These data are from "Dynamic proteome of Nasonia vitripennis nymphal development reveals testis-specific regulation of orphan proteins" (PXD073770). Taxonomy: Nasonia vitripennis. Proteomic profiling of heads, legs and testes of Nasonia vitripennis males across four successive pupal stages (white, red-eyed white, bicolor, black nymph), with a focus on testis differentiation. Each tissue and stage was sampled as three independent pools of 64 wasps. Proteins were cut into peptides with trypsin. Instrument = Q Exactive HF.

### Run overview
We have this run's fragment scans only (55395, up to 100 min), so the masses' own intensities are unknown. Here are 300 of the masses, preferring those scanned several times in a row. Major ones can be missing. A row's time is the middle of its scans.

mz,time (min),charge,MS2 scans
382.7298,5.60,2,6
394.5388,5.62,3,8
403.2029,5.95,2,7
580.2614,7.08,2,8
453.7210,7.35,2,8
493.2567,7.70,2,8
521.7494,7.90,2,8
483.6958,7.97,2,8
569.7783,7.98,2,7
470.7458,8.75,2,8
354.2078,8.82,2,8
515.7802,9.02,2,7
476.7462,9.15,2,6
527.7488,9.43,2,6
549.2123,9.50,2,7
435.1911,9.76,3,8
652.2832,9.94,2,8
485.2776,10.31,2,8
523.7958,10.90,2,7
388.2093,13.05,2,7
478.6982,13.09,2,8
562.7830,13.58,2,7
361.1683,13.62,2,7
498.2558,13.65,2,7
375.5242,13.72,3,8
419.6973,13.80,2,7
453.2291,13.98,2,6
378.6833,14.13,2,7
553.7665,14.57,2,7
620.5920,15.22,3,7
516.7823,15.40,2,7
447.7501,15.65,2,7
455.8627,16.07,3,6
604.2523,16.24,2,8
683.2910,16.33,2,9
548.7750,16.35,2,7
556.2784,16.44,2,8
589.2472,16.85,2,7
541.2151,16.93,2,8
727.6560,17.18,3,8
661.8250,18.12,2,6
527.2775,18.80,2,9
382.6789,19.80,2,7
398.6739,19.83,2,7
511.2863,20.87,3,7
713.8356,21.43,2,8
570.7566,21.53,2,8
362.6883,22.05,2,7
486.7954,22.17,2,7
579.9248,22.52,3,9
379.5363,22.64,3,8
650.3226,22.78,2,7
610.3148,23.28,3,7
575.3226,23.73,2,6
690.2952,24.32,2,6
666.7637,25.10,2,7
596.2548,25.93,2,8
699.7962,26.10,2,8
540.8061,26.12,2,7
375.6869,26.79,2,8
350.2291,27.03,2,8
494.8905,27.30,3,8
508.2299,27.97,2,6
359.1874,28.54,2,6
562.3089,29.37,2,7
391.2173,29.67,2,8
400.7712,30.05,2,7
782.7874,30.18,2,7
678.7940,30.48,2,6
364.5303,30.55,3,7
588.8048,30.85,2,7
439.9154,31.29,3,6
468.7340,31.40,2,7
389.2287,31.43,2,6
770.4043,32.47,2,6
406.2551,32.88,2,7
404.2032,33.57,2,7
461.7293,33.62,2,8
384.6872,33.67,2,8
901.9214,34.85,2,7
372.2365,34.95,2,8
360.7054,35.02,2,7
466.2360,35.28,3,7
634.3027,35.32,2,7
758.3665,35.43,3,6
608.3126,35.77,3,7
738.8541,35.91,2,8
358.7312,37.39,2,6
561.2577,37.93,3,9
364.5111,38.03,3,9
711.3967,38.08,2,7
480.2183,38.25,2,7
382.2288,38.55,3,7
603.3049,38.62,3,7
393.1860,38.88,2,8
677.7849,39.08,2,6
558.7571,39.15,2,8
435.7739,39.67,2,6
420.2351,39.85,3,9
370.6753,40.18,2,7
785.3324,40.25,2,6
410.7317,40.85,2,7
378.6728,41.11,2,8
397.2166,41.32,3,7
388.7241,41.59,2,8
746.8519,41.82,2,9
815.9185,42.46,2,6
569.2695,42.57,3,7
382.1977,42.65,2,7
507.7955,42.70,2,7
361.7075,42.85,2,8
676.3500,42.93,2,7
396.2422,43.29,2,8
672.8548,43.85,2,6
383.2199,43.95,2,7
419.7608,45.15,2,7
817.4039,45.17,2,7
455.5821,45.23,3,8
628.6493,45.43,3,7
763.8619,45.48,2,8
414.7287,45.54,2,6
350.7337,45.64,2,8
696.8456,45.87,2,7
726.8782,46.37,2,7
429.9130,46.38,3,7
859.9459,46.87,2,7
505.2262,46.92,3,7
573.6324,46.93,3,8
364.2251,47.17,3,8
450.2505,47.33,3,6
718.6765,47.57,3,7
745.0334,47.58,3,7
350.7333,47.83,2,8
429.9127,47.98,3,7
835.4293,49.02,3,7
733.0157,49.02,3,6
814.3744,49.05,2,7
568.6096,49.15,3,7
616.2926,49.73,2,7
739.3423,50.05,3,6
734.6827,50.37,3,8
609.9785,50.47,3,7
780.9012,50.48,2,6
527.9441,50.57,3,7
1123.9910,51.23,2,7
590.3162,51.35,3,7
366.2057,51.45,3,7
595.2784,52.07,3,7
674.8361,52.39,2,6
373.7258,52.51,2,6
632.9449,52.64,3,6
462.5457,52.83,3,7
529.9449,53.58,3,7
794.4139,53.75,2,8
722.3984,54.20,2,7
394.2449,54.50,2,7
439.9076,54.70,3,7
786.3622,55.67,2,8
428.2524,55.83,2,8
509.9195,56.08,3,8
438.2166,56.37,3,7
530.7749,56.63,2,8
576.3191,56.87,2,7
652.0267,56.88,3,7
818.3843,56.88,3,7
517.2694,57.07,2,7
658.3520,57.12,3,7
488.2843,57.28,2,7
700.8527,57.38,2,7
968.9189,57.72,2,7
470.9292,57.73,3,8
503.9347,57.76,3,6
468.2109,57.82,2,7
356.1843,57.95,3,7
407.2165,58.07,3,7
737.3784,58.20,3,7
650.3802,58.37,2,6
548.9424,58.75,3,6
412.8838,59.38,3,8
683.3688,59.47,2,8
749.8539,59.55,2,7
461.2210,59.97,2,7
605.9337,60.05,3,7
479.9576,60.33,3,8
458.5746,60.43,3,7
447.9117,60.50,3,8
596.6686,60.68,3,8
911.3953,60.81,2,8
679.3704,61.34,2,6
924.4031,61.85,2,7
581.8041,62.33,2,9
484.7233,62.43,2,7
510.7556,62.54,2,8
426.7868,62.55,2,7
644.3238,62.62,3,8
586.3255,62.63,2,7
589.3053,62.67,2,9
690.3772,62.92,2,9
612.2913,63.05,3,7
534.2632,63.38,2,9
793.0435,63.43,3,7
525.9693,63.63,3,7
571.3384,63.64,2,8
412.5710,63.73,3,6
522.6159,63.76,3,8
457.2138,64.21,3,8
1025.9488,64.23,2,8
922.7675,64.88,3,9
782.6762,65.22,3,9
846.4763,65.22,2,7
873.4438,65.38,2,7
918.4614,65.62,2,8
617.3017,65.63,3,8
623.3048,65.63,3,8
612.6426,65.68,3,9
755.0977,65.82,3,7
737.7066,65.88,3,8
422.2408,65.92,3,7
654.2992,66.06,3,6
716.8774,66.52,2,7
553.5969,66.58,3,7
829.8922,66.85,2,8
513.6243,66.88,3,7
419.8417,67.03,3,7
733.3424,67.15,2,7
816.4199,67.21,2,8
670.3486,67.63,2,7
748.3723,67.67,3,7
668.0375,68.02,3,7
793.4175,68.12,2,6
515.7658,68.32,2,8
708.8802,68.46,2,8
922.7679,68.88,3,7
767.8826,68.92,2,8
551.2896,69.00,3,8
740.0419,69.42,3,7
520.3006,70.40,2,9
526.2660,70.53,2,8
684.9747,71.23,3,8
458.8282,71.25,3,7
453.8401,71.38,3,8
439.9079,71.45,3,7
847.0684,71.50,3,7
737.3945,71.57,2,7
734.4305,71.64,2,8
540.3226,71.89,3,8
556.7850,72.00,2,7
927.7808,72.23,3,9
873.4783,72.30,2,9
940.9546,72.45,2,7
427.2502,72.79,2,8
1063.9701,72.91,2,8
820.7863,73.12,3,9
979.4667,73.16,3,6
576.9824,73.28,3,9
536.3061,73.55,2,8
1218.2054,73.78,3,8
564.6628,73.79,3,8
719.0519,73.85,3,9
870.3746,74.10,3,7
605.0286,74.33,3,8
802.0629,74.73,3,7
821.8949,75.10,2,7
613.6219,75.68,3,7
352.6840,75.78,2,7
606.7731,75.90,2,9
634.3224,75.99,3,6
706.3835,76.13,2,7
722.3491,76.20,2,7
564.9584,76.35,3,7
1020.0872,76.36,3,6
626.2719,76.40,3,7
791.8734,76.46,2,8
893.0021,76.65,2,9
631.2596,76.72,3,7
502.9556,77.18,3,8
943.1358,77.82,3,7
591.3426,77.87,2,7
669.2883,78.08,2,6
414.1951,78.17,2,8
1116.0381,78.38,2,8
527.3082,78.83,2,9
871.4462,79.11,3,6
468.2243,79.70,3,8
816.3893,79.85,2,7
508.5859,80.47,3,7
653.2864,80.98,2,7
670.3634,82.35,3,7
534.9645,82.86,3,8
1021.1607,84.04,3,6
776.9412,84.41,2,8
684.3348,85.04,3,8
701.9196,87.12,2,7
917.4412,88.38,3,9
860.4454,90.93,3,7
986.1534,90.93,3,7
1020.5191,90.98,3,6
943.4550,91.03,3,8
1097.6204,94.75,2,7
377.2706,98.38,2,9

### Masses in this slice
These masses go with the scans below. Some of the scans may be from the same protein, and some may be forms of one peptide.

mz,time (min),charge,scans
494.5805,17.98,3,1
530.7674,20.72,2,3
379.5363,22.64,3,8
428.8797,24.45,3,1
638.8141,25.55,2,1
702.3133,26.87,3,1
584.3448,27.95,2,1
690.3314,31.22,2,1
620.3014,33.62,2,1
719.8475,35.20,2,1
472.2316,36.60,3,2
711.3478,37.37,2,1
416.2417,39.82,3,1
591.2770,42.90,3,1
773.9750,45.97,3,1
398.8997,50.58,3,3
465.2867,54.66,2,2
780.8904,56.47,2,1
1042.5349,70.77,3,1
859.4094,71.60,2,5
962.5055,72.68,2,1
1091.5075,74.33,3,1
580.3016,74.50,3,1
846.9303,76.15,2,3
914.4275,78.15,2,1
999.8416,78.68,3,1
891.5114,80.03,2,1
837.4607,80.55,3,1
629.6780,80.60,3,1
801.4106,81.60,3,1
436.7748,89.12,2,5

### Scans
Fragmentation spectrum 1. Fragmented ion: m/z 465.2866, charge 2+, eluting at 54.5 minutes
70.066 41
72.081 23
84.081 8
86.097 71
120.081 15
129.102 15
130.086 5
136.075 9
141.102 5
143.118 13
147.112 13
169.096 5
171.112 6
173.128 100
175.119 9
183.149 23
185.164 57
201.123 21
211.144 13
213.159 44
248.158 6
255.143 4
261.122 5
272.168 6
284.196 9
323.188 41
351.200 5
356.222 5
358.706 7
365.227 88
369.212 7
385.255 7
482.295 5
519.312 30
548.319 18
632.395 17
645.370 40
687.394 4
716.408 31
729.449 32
Candidate sequences:
* SLPLSALTK (confidence 0.99)
Peak identities:
y1 147.112
y2 248.158
y5 519.312
y6 632.395
y7 729.449
y7^2 365.227
b2 201.123
y1-H2O 129.102
y1-NH3 130.086
y7-H2O^2 356.222
a2 173.128
int(LP-CO) 183.149
int(LP) 211.144
int(PLSA) 369.212
int(PLSAL) 482.295
P immonium 70.066
K-NH3 immonium 84.081
L/I immonium 86.097
Probably mixed in: LVAPYLPR (2+, m/z 464.78): y1 175.119, b2 213.159, b3 284.196, y3 385.255, y4 548.319, y5 645.370, y6 716.408

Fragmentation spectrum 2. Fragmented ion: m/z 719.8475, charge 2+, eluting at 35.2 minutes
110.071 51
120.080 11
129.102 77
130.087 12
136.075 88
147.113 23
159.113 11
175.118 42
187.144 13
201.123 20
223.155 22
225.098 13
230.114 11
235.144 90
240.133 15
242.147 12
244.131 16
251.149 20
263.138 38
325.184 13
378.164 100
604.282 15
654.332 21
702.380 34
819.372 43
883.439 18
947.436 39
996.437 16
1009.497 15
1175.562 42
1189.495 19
Candidate sequences: no confident match

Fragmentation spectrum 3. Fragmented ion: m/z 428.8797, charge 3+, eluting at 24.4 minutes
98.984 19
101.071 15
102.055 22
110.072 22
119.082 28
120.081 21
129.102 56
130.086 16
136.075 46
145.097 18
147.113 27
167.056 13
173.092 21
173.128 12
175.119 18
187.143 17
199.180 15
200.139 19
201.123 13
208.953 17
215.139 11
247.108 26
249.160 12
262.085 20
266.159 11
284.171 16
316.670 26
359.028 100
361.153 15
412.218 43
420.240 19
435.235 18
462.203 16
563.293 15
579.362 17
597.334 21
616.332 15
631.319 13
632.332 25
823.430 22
Candidate sequences:
* TC[+57.0215]VTPEAELHK (confidence 0.99)
Peak identities:
y1 147.113
y2 284.171
y5 597.334
y7 823.430
y7^2 412.218
b2 262.085
b3 361.153
b4 462.203
y1-H2O 129.102
y1-NH3 130.086
y2-H2O 266.159
E immonium 102.055
H immonium 110.072

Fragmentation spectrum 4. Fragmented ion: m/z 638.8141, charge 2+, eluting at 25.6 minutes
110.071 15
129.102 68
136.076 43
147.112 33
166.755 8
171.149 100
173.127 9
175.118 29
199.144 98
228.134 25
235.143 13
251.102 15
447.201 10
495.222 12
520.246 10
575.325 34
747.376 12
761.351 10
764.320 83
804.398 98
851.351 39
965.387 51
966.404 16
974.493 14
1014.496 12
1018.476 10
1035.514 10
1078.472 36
Candidate sequences:
* VVLNSPGDTSC[+57.0215]K (confidence 0.99)
Peak identities:
y1 147.112
y4 495.222
y7 764.320
y8 851.351
y9 965.387
y10 1078.472
b2 199.144
y1-H2O 129.102
a2 171.149
int(LN) 228.134

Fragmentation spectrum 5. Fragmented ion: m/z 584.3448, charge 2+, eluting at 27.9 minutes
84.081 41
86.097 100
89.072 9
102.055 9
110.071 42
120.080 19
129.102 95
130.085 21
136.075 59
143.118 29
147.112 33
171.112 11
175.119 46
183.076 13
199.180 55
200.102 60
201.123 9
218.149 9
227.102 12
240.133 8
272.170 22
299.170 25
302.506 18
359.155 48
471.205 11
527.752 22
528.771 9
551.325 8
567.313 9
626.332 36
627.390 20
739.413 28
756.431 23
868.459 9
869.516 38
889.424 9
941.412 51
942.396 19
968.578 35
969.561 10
Candidate sequences:
* AQVLELNKPR (confidence 0.99)
Peak identities:
y1 175.119
y2 272.170
y5 627.390
y6 756.431
y7 869.516
y8 968.578
b2 200.102
b3 299.170
y6-NH3 739.413
b2-NH3 183.076
K-NH3 immonium 84.081
L/I immonium 86.097
E immonium 102.055

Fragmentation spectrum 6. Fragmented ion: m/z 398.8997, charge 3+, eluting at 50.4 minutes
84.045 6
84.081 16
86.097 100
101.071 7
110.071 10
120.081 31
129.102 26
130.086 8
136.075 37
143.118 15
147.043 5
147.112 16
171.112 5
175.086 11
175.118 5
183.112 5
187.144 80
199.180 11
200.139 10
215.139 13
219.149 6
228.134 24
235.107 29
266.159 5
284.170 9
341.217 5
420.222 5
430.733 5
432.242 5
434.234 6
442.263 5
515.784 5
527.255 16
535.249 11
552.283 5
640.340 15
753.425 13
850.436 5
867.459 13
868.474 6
Candidate sequences:
* TIINLLNEHK (confidence 0.99)
Peak identities:
y1 147.112
y2 284.170
y4 527.255
y5 640.340
y6 753.425
y7 867.459
y7^2 434.234
b2 215.139
b4 442.263
y1-H2O 129.102
y1-NH3 130.086
y2-H2O 266.159
y7-NH3 850.436
b9-H2O^2 515.784
a2 187.144
int(IN-CO) 200.139
int(IN) 228.134
int(IIN) 341.217
E-H2O immonium 84.045
K-NH3 immonium 84.081
L/I immonium 86.097
H immonium 110.071

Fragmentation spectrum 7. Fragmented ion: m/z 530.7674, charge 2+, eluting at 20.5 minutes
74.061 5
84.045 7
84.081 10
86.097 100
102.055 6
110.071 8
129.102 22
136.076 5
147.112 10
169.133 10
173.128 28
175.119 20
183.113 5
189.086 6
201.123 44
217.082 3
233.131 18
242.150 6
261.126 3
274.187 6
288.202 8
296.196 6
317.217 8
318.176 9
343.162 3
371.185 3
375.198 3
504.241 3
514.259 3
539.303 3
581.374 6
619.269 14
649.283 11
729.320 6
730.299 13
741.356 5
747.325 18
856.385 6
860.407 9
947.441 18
Candidate sequences:
* ISIQDENNK (confidence 0.99)
Peak identities:
y1 147.112
y3 375.198
y4 504.241
y5 619.269
y6 747.325
y7 860.407
y8 947.441
b2 201.123
y1-H2O 129.102
y6-H2O 729.320
y6-NH3 730.299
b2-H2O 183.113
b3-H2O 296.196
a2 173.128
int(IQ) 242.150
E-H2O immonium 84.045
K-NH3 immonium 84.081
L/I immonium 86.097
E immonium 102.055

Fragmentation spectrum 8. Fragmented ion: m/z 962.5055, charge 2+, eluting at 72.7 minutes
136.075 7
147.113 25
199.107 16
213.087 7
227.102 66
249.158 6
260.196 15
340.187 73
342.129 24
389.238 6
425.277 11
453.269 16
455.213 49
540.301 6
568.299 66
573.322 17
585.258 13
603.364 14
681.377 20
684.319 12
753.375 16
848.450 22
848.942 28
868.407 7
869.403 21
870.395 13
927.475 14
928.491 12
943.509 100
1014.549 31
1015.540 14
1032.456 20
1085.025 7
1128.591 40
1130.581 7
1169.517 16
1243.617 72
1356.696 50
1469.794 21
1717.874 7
Candidate sequences:
* IDPELIDNAPNETIEIK (confidence 0.90)
Peak identities:
y1 147.113
y2 260.196
y3 389.238
y5 603.364
y8 943.509
y9 1014.549
y10 1128.591
y11 1243.617
y12 1356.696
y13 1469.794
y15^2 848.450
b4 455.213
b5 568.299
b6 681.377
a5 540.301
int(PE-CO) 199.107
int(DP) 213.087
int(PE) 227.102
int(PEL) 340.187
int(DPE) 342.129
int(PELI) 453.269
int(PNETIE) 684.319

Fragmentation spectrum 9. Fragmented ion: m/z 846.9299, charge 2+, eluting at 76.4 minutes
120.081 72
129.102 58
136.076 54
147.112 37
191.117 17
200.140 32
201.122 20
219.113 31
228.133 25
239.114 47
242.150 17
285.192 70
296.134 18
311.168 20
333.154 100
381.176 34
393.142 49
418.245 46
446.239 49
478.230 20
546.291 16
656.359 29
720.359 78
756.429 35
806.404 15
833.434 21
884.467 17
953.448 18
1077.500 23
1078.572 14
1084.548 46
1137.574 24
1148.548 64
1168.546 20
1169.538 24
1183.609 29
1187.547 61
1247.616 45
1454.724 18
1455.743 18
Candidate sequences:
* FANIVAEDLPEISM[+15.9949]K (confidence 0.99)
Peak identities:
y1 147.112
y3 381.176
y6 720.359
y7 833.434
y9 1077.500
y10 1148.548
y11 1247.616
b2 219.113
b3 333.154
b4 446.239
y1-H2O 129.102
y6-CH4SO 656.359
y8-CH4SO 884.467
y10-CH4SO 1084.548
a2 191.117
a4 418.245
F immonium 120.081

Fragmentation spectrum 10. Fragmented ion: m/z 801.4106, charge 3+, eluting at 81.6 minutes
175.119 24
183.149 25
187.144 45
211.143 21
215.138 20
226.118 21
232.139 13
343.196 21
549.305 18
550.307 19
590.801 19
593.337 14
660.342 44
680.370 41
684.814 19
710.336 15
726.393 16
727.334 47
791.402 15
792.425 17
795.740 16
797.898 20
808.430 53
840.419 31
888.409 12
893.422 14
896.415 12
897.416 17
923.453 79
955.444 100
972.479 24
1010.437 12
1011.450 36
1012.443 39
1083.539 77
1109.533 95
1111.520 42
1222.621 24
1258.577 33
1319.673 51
Candidate sequences:
* [+42.0106]-ANDRLDLDKPLWDQSTFLGR (confidence 0.99)
Peak identities:
y1 175.119
y2 232.139
y5 593.337
y6 680.370
y7 808.430
y8 923.453
y9 1109.533
y10 1222.621
y11 1319.673
y11^2 660.342
b6 727.334
b7 840.419
b8 955.444
b9 1083.539
b10^2 590.801
b13^2 797.898
y7-NH3 791.402
precursor-NH3^3 795.740
int(PL-CO) 183.149
int(PL) 211.143

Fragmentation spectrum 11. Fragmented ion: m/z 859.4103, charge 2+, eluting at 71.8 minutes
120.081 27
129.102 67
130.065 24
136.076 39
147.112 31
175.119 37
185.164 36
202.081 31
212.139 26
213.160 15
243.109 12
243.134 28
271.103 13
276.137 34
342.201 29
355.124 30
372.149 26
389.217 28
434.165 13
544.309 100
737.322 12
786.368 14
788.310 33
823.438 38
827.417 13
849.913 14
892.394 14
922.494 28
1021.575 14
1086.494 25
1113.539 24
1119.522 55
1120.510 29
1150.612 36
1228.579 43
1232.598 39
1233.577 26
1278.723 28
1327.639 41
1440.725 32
Candidate sequences:
* QNEILGGIDLTDDEGK via the M+1 peak (confidence 0.60)
* QN[+0.9840]EILGGIDLTDDEGK (confidence 0.05)
* none of these (confidence 0.35)
Deamidation and a 13C precursor both add about 1 Da.
Peak identities for the first candidate:
y1 147.112
y8 892.394
y11 1119.522
y12 1232.598
b2 243.109
b3 372.149
y1-H2O 129.102
y15-NH3^2 786.368
b3-NH3 355.124
precursor-H2O^2 849.913

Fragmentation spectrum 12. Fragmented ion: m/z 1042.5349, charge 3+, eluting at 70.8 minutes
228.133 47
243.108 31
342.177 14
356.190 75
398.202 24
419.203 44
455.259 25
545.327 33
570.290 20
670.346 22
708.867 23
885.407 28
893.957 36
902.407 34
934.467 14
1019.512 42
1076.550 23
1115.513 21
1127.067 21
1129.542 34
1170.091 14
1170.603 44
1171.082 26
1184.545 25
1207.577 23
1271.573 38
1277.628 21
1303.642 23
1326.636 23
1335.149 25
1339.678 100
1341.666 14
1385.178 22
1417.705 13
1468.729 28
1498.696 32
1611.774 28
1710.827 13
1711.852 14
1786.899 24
Candidate sequences:
* KLNYRPTWEVELQEPISGNYYPVTTK (confidence 0.60)
* none of these (confidence 0.40)
Peak identities:
y5 545.327
y10 1129.542
y12 1339.678
y12^2 670.346
y13 1468.729
y19^2 1127.067
b11^2 708.867
b14 1786.899
b14^2 893.957
b9-H2O 1170.603

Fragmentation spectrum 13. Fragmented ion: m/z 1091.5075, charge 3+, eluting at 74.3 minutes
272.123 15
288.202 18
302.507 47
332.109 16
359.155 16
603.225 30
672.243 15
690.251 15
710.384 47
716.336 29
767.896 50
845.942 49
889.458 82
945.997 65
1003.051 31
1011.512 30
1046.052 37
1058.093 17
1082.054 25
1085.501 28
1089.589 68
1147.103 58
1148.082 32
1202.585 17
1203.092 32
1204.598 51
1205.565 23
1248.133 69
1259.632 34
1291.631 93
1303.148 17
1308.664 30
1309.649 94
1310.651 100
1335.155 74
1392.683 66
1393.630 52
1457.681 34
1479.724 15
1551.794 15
Candidate sequences:
* VGDSEDSSSDDSSLLSGVDSTSITIRPM[+15.9949]EIR via the M+1 peak (confidence 0.95)
Peak identities:
y2 288.202
y12^2 710.384
y13^2 767.896
y15^2 845.942
y16^2 889.458
y17^2 945.997
y19^2 1046.052
y22^2 1204.598
y24^2 1291.631
y25^2 1335.155
b3 272.123
b4 359.155
b6 603.225
b7 690.251
y24-CH4SO^2 1259.632
y25-CH4SO^2 1303.148
b7-H2O 672.243
precursor-NH3^3 1085.501
int(DSE) 332.109

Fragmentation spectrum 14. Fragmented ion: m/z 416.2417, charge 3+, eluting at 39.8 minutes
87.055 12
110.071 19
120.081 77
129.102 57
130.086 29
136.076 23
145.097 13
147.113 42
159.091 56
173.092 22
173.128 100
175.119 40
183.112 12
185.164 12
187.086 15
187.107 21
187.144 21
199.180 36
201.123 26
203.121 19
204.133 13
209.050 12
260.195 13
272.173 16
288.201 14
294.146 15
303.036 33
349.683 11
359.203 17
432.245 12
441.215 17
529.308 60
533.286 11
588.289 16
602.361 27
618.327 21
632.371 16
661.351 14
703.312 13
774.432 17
Candidate sequences:
* SLTAVLEKDAAK via the M+1 peak (confidence 0.85)
* none of these (confidence 0.15)
Peak identities:
y1 147.113
y3^2 145.097
y6 661.351
y7 774.432
b2 201.123
y1-H2O 129.102
y1-NH3 130.086
b2-H2O 183.112
a2 173.128

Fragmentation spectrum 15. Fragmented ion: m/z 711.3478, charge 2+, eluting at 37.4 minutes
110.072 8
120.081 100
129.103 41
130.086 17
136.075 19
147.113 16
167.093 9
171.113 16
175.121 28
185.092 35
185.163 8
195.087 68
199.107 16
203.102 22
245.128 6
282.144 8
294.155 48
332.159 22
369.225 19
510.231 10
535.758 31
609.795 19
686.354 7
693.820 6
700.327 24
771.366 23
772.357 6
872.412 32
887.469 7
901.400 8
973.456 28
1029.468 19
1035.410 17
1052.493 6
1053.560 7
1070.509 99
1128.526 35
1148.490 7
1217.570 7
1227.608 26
Candidate sequences:
* GHVVQYIDYGDR (confidence 0.99)
Peak identities:
y1 175.121
y4 510.231
y7 901.400
y8 1029.468
y9 1128.526
y10 1227.608
b2 195.087
b3 294.155
a2 167.093
H immonium 110.072
Y immonium 136.075

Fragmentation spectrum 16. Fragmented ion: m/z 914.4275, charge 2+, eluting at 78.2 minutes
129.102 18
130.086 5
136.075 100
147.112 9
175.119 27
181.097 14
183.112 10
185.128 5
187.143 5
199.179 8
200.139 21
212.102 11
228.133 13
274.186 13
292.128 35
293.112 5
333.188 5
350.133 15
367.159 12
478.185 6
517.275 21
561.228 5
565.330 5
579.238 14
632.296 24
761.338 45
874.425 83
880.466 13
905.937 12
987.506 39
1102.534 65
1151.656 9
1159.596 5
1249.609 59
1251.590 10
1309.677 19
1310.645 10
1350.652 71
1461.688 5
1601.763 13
Candidate sequences:
* ADYQTFDILEDNEVR (confidence 0.99)
Peak identities:
y1 175.119
y2 274.186
y4 517.275
y5 632.296
y6 761.338
y7 874.425
y8 987.506
y9 1102.534
y10 1249.609
y11 1350.652
b3 350.133
b4 478.185
b5 579.238
y12-NH3 1461.688
b5-H2O 561.228
int(YQ) 292.128
Y immonium 136.075

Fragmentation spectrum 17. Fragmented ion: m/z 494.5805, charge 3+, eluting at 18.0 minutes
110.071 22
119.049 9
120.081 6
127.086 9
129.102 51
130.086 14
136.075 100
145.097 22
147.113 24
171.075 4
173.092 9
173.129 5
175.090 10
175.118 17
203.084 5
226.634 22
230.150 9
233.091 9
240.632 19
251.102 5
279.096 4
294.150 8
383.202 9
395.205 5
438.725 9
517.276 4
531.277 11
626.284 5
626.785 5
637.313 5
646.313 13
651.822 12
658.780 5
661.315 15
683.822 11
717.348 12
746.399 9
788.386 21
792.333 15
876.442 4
Candidate sequences:
* ERPPPIGEENSEK (confidence 0.90)
Peak identities:
y1 147.113
y7 792.333
b3 383.202
b4^2 240.632
b8 876.442
b8^2 438.725
y1-H2O 129.102
y1-NH3 130.086
y3-H2O^2 173.092

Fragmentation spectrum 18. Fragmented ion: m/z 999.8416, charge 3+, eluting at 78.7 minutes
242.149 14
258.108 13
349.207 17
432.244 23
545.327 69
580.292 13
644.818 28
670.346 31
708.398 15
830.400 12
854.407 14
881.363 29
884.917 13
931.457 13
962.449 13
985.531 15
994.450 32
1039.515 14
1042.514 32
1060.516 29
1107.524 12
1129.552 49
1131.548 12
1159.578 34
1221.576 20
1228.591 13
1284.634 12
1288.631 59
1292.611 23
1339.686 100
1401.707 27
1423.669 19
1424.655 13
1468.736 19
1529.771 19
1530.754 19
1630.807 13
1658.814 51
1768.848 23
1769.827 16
Candidate sequences:
* LNYRPTWEVELQEPISGNYYPVTTK (confidence 0.90)
Peak identities:
y3 349.207
y5 545.327
y6 708.398
y9 1042.514
y10 1129.552
y12 1339.686
y12^2 670.346
y13 1468.736
b8 1060.516
b9 1159.578
b9^2 580.292
b10 1288.631
b10^2 644.818
b11 1401.707
b12 1529.771
b13 1658.814
a13 1630.807
int(LQ) 242.149
int(QE) 258.108

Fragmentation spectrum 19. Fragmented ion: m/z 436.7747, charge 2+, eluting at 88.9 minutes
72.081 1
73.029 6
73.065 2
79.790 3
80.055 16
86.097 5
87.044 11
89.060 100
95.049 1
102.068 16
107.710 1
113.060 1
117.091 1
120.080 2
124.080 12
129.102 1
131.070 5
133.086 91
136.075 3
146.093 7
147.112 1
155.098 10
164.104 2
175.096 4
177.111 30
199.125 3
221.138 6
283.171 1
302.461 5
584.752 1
Candidate sequences: unidentified

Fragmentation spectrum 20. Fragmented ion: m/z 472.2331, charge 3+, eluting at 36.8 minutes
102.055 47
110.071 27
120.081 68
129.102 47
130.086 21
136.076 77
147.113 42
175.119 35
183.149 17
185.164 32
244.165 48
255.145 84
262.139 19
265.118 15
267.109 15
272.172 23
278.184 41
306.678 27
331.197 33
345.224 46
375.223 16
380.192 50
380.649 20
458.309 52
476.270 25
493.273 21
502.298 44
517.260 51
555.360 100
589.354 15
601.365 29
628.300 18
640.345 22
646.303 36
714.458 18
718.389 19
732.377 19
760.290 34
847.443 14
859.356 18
Candidate sequences:
* LEHLFEEGESPK (confidence 0.99)
Peak identities:
y1 147.113
y2 244.165
y3 331.197
y5 517.260
y6 646.303
b3 380.192
b4 493.273
b5 640.345
y1-H2O 129.102
y1-NH3 130.086
E immonium 102.055
H immonium 110.071
F immonium 120.081
Probably mixed in: YEQHSDVPLGIR (3+, m/z 471.91): y1 175.119, y3 345.224, y4 458.309, y5 555.360, b6 760.290, b7 859.356

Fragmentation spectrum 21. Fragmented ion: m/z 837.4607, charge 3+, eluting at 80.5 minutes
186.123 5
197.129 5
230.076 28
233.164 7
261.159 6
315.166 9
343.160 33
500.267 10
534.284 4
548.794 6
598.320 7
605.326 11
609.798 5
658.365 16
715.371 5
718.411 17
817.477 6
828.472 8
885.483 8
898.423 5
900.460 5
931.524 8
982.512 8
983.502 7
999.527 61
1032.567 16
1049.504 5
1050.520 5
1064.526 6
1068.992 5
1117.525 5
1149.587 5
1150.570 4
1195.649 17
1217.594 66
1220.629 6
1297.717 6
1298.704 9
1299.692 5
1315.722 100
Candidate sequences:
* VKVC[+57.0215]DLLGNPVPSVTNVIANTATK (confidence 0.99)
Peak identities:
y5 534.284
y6 605.326
y7 718.411
y8 817.477
y9 931.524
y10 1032.567
y13 1315.722
y13^2 658.365
b6 715.371
b7 828.472
b8 885.483
b9 999.527
b9^2 500.267
b10^2 548.794
b11 1195.649
y13-H2O 1297.717
y13-NH3 1298.704
b9-NH3 982.512
int(PV) 197.129
int(VTN) 315.166
int(PSVTNV) 598.320

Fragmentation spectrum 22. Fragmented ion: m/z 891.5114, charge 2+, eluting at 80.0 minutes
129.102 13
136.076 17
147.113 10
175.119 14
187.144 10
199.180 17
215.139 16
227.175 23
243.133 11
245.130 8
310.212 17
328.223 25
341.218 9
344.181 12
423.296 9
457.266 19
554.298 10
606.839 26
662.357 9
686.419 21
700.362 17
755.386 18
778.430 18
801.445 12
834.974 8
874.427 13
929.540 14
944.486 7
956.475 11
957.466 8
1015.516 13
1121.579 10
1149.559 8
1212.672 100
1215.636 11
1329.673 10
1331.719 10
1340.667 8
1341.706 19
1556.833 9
Candidate sequences:
* ILTLEPWKDGEVLLR (confidence 0.99)
Peak identities:
y1 175.119
y6 686.419
y7 801.445
y8 929.540
y10 1212.672
y10^2 606.839
y11 1341.706
y13^2 778.430
y14^2 834.974
b2 227.175
b3 328.223
y11-H2O^2 662.357
b3-H2O 310.212
b4-H2O 423.296
a2 199.180
int(LT-CO) 187.144
int(LT) 215.139
int(LE) 243.133
int(TLE) 344.181
int(LTLE) 457.266
Probably mixed in: LLNLNSLAQQEAELAR (2+, m/z 891.99): b3 341.218, y9 1015.516, y11 1215.636, y12 1329.673

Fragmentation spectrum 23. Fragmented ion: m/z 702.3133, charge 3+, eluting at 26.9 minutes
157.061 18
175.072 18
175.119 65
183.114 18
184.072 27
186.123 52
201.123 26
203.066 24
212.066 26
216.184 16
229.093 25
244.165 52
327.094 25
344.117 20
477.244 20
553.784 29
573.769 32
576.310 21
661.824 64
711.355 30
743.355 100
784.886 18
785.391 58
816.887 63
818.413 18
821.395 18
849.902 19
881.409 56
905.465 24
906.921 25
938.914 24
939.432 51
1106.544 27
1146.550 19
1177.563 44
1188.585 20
Candidate sequences:
* NNDEFYTDSNGREM[+15.9949]LKR (confidence 0.90)
Peak identities:
y1 175.119
y9^2 553.784
y11^2 661.824
y12^2 743.355
y13^2 816.887
y14^2 881.409
y15^2 938.914
b2 229.093
b3 344.117
y12-CH4SO^2 711.355
y13-CH4SO^2 784.886
y15-CH4SO^2 906.921
b2-NH3 212.066
b3-NH3 327.094
int(DS-CO) 175.072
int(DS) 203.066

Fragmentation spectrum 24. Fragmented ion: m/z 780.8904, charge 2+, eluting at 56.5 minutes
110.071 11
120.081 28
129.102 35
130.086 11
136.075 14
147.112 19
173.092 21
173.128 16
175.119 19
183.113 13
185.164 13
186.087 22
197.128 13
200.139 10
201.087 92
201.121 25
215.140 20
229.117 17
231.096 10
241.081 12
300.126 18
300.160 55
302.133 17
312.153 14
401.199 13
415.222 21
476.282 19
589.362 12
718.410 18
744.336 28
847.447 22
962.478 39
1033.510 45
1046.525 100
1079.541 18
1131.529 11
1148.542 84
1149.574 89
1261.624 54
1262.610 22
Candidate sequences:
* AEVLDADEEITTVR (confidence 0.99)
Peak identities:
y1 175.119
y4 476.282
y5 589.362
y6 718.410
y7 847.447
y8 962.478
y9 1033.510
y10 1148.542
y11 1261.624
b2 201.087
y7-H2O^2 415.222
a2 173.092
int(TV-CO) 173.128
int(TV-H2O) 183.113
int(IT-H2O) 197.128
int(TV) 201.121
int(IT) 215.140
int(EV) 229.117

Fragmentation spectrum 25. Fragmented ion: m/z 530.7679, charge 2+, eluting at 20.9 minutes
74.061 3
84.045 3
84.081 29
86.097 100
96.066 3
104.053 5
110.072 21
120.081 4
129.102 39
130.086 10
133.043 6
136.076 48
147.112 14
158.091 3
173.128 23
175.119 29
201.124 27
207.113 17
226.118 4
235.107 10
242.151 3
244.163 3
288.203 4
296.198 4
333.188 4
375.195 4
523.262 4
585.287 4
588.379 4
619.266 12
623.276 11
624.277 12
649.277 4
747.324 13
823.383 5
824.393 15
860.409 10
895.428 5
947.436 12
Same precursor as scan 7 and at about the same time. Shared peaks include scan 7's b2, y1, y3, y5, y6, y7 and y8.
Candidate sequences:
* ISIQDENNK (confidence 0.99)
Peak identities:
y1 147.112
y3 375.195
y5 619.266
y6 747.324
y7 860.409
y8 947.436
b2 201.124
y1-H2O 129.102
y1-NH3 130.086
b3-H2O 296.198
a2 173.128
int(IQ) 242.151
E-H2O immonium 84.045
K-NH3 immonium 84.081
L/I immonium 86.097

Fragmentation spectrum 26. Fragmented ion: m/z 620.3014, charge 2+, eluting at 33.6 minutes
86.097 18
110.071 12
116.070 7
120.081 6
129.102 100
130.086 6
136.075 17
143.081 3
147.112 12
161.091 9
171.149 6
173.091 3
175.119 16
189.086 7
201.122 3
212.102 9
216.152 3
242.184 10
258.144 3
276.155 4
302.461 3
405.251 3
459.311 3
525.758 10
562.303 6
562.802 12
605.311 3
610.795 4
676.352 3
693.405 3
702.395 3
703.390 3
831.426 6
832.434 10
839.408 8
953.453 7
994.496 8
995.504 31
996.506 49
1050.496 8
Candidate sequences:
* STPNYATLDEK via the M+1 peak (confidence 0.99)
Peak identities:
y1 147.112
y2 276.155
y5 605.311
y6 676.352
y7 839.408
y8 953.453
y9 1050.496
y9^2 525.758
b2 189.086
y1-H2O 129.102
y1-NH3 130.086
a2 161.091
a3 258.144
precursor-H2O^2 610.795
L/I immonium 86.097
Y immonium 136.075

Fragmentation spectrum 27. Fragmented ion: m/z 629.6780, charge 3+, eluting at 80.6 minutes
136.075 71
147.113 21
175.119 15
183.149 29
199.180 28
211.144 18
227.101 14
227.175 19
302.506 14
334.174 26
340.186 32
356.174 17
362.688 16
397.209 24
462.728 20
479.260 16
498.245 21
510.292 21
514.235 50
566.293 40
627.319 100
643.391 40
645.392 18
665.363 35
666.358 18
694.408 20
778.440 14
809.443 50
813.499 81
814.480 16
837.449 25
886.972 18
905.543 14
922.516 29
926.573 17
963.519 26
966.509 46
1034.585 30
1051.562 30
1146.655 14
Candidate sequences:
* IPELYHAVNALVSFGQK via the M+1 peak (confidence 0.99)
Peak identities:
y1 147.113
y4 479.260
y5 566.293
y6 665.363
y7 778.440
y9 963.519
y16^2 886.972
b2 211.144
b3 340.186
a2 183.149
int(VSF) 334.174
Y immonium 136.075

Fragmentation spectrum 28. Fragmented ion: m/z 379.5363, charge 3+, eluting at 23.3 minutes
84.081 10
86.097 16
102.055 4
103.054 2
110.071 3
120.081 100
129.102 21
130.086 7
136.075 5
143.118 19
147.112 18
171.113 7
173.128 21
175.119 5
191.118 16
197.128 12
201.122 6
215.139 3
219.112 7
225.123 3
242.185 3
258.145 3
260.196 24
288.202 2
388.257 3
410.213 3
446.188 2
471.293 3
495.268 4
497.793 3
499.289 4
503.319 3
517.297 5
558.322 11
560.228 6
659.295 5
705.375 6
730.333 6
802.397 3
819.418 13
Candidate sequences:
* KQYEAEIQK (confidence 0.70)
* none of these (confidence 0.30)
Peak identities:
y1 147.112
y3 388.257
y4 517.297
y1-H2O 129.102
y1-NH3 130.086
y2-NH3 258.145
y4-H2O 499.289
b2-H2O^2 120.081
K-NH3 immonium 84.081
L/I immonium 86.097
E immonium 102.055
Y immonium 136.075

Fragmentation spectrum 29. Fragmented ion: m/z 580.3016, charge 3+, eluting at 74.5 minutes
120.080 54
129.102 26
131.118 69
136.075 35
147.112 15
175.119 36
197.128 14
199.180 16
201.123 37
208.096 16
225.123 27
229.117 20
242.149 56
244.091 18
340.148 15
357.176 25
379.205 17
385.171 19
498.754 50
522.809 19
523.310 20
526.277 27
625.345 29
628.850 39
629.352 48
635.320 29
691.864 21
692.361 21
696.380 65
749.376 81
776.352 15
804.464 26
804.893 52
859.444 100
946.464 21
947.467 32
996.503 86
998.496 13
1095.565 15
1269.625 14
Candidate sequences:
* LQDLSSVHYAVFGFR (confidence 0.99)
Peak identities:
y1 175.119
y3 379.205
y4 526.277
y5 625.345
y6 696.380
y7 859.444
y8 996.503
y8^2 498.754
y9 1095.565
y11 1269.625
y11^2 635.320
y12^2 691.864
y13^2 749.376
b2 242.149
b3 357.176
y14-NH3^2 804.893
b2-NH3 225.123
b3-NH3 340.148
int(LS) 201.123
int(DL) 229.117
int(QD) 244.091
F immonium 120.080
Y immonium 136.075
y12^2 13C 692.361

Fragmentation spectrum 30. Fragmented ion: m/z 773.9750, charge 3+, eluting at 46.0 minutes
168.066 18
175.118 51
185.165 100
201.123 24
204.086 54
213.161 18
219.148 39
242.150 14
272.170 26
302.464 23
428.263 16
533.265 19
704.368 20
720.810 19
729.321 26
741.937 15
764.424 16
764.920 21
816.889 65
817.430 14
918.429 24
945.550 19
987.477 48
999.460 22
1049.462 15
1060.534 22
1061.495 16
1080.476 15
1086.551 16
Candidate sequences: no peptide assigned

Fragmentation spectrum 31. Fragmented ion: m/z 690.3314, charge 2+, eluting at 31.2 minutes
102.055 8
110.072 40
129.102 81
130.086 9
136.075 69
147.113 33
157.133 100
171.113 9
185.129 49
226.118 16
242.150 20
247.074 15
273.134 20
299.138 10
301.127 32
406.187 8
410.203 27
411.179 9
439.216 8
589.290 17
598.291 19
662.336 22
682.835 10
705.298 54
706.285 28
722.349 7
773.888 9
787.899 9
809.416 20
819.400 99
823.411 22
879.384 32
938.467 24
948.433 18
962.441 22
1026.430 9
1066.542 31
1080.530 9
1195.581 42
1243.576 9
Candidate sequences: not identified

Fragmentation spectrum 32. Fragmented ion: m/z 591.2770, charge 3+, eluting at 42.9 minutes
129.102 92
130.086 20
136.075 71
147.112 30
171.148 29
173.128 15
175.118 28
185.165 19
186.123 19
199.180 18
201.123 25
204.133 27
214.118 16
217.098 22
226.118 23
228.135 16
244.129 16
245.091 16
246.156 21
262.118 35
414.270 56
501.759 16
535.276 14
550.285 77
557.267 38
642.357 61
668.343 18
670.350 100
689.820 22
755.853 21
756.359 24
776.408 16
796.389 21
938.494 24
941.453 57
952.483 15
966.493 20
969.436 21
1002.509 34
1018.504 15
Candidate sequences:
* FNYYDKPEGEDPIGK (confidence 0.90)
Peak identities:
y1 147.112
y2 204.133
y4 414.270
y9 941.453
y10^2 535.276
y13^2 755.853
b2 262.118
y1-H2O 129.102
y1-NH3 130.086
y2-H2O 186.123
b2-NH3 245.091
Y immonium 136.075
y13^2 13C 756.359

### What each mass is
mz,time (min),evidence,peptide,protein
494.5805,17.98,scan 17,ERPPPIGEENSEK,Tudor domain-containing protein (A0A7M7QCB7)
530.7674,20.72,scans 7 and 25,ISIQDENNK,Alpha-mannosidase (A0A7M7GDS8)
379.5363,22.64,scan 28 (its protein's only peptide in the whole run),KQYEAEIQK (uncertain),"Golgin-45 (A0A7M7G8M9), if the peptide is right (rests on one peptide)"
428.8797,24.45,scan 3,TC[+57.0215]VTPEAELHK,Sidoreflexin (A0A7M7HAM0)
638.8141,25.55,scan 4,VVLNSPGDTSC[+57.0215]K,Tudor domain-containing protein (A0A7M7QCB7)
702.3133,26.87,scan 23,NNDEFYTDSNGREM[+15.9949]LKR,Alpha-mannosidase (A0A7M7GDS8)
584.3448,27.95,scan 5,AQVLELNKPR,Tudor domain-containing protein (A0A7M7QCB7)
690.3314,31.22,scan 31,no label,-
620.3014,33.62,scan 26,STPNYATLDEK via the M+1 peak,Tudor domain-containing protein (A0A7M7QCB7)
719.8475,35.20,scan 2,no label,-
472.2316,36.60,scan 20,LEHLFEEGESPK,Alpha-mannosidase (A0A7M7GDS8)
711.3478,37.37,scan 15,GHVVQYIDYGDR,Tudor domain-containing protein (A0A7M7QCB7)
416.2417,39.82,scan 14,SLTAVLEKDAAK via the M+1 peak,Dolichyl-diphosphooligosaccharide--protein glycosyltransferase subunit 2 (A0A7M7G6W1)
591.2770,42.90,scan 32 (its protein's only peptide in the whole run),FNYYDKPEGEDPIGK,NADH dehydrogenase [ubiquinone] 1 alpha subcomplex subunit 11 (A0A7M7LVG9) (rests on one peptide)
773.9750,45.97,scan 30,no label,-
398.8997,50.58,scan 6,TIINLLNEHK,Thioredoxin domain-containing protein (A0A7M7G807)
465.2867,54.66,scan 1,SLPLSALTK,Dolichyl-diphosphooligosaccharide--protein glycosyltransferase subunit 2 (A0A7M7G6W1)
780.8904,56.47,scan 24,AEVLDADEEITTVR,Tudor domain-containing protein (A0A7M7QCB7)
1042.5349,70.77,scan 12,KLNYRPTWEVELQEPISGNYYPVTTK (uncertain),"Alpha-mannosidase (A0A7M7GDS8), if the peptide is right"
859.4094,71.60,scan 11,QNEILGGIDLTDDEGK via the M+1 peak (uncertain),"Sidoreflexin (A0A7M7HAM0), if the peptide is right"
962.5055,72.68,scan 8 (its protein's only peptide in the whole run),IDPELIDNAPNETIEIK,Uncharacterized protein (A0A7M7G2U8) (rests on one peptide)
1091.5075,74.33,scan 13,VGDSEDSSSDDSSLLSGVDSTSITIRPM[+15.9949]EIR via the M+1 peak,Alpha-mannosidase (A0A7M7GDS8)
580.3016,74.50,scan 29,LQDLSSVHYAVFGFR,Dolichyl-diphosphooligosaccharide--protein glycosyltransferase subunit 2 (A0A7M7G6W1)
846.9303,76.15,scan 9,FANIVAEDLPEISM[+15.9949]K,Thioredoxin domain-containing protein (A0A7M7G807)
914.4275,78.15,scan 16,ADYQTFDILEDNEVR,Thioredoxin domain-containing protein (A0A7M7G807)
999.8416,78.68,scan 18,LNYRPTWEVELQEPISGNYYPVTTK,Alpha-mannosidase (A0A7M7GDS8)
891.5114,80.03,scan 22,ILTLEPWKDGEVLLR,Alpha-mannosidase (A0A7M7GDS8)
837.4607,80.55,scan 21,VKVC[+57.0215]DLLGNPVPSVTNVIANTATK,Dolichyl-diphosphooligosaccharide--protein glycosyltransferase subunit 2 (A0A7M7G6W1)
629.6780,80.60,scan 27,IPELYHAVNALVSFGQK via the M+1 peak,Dolichyl-diphosphooligosaccharide--protein glycosyltransferase subunit 2 (A0A7M7G6W1)
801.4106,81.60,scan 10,[+42.0106]-ANDRLDLDKPLWDQSTFLGR,Sidoreflexin (A0A7M7HAM0)
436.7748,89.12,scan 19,no label,-

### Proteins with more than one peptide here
- Scans 1, 14, 21, 27 and 29: 5 peptides of Dolichyl-diphosphooligosaccharide--protein glycosyltransferase subunit 2 (A0A7M7G6W1). These scans cover residues 49-63, 110-147 and 301-324 of its 650 residues.
- Scans 3 and 10: 2 peptides of Sidoreflexin (100113883, A0A7M7HAM0). These scans cover residues 2-21 and 33-43 of its 326 residues. Scan 11 may belong here too.
- Scans 4, 5, 15, 17, 24 and 26: 6 peptides of Tudor domain-containing protein (A0A7M7QCB7). These scans cover residues 321-332, 1140-1150, 1226-1247, 1801-1814 and 2141-2153 of its 2431 residues.
- Scans 6, 9 and 16: 3 peptides of Thioredoxin domain-containing protein (100123082, A0A7M7G807). These scans cover residues 55-69 and 251-275 of its 321 residues.
- Scans 7, 13, 18, 20, 22, 23 and 25: 6 peptides of Alpha-mannosidase (A0A7M7GDS8). These scans cover residues 723-739, 741-774, 893-919 and 966-996 of its 1010 residues. Scan 12 may belong here too.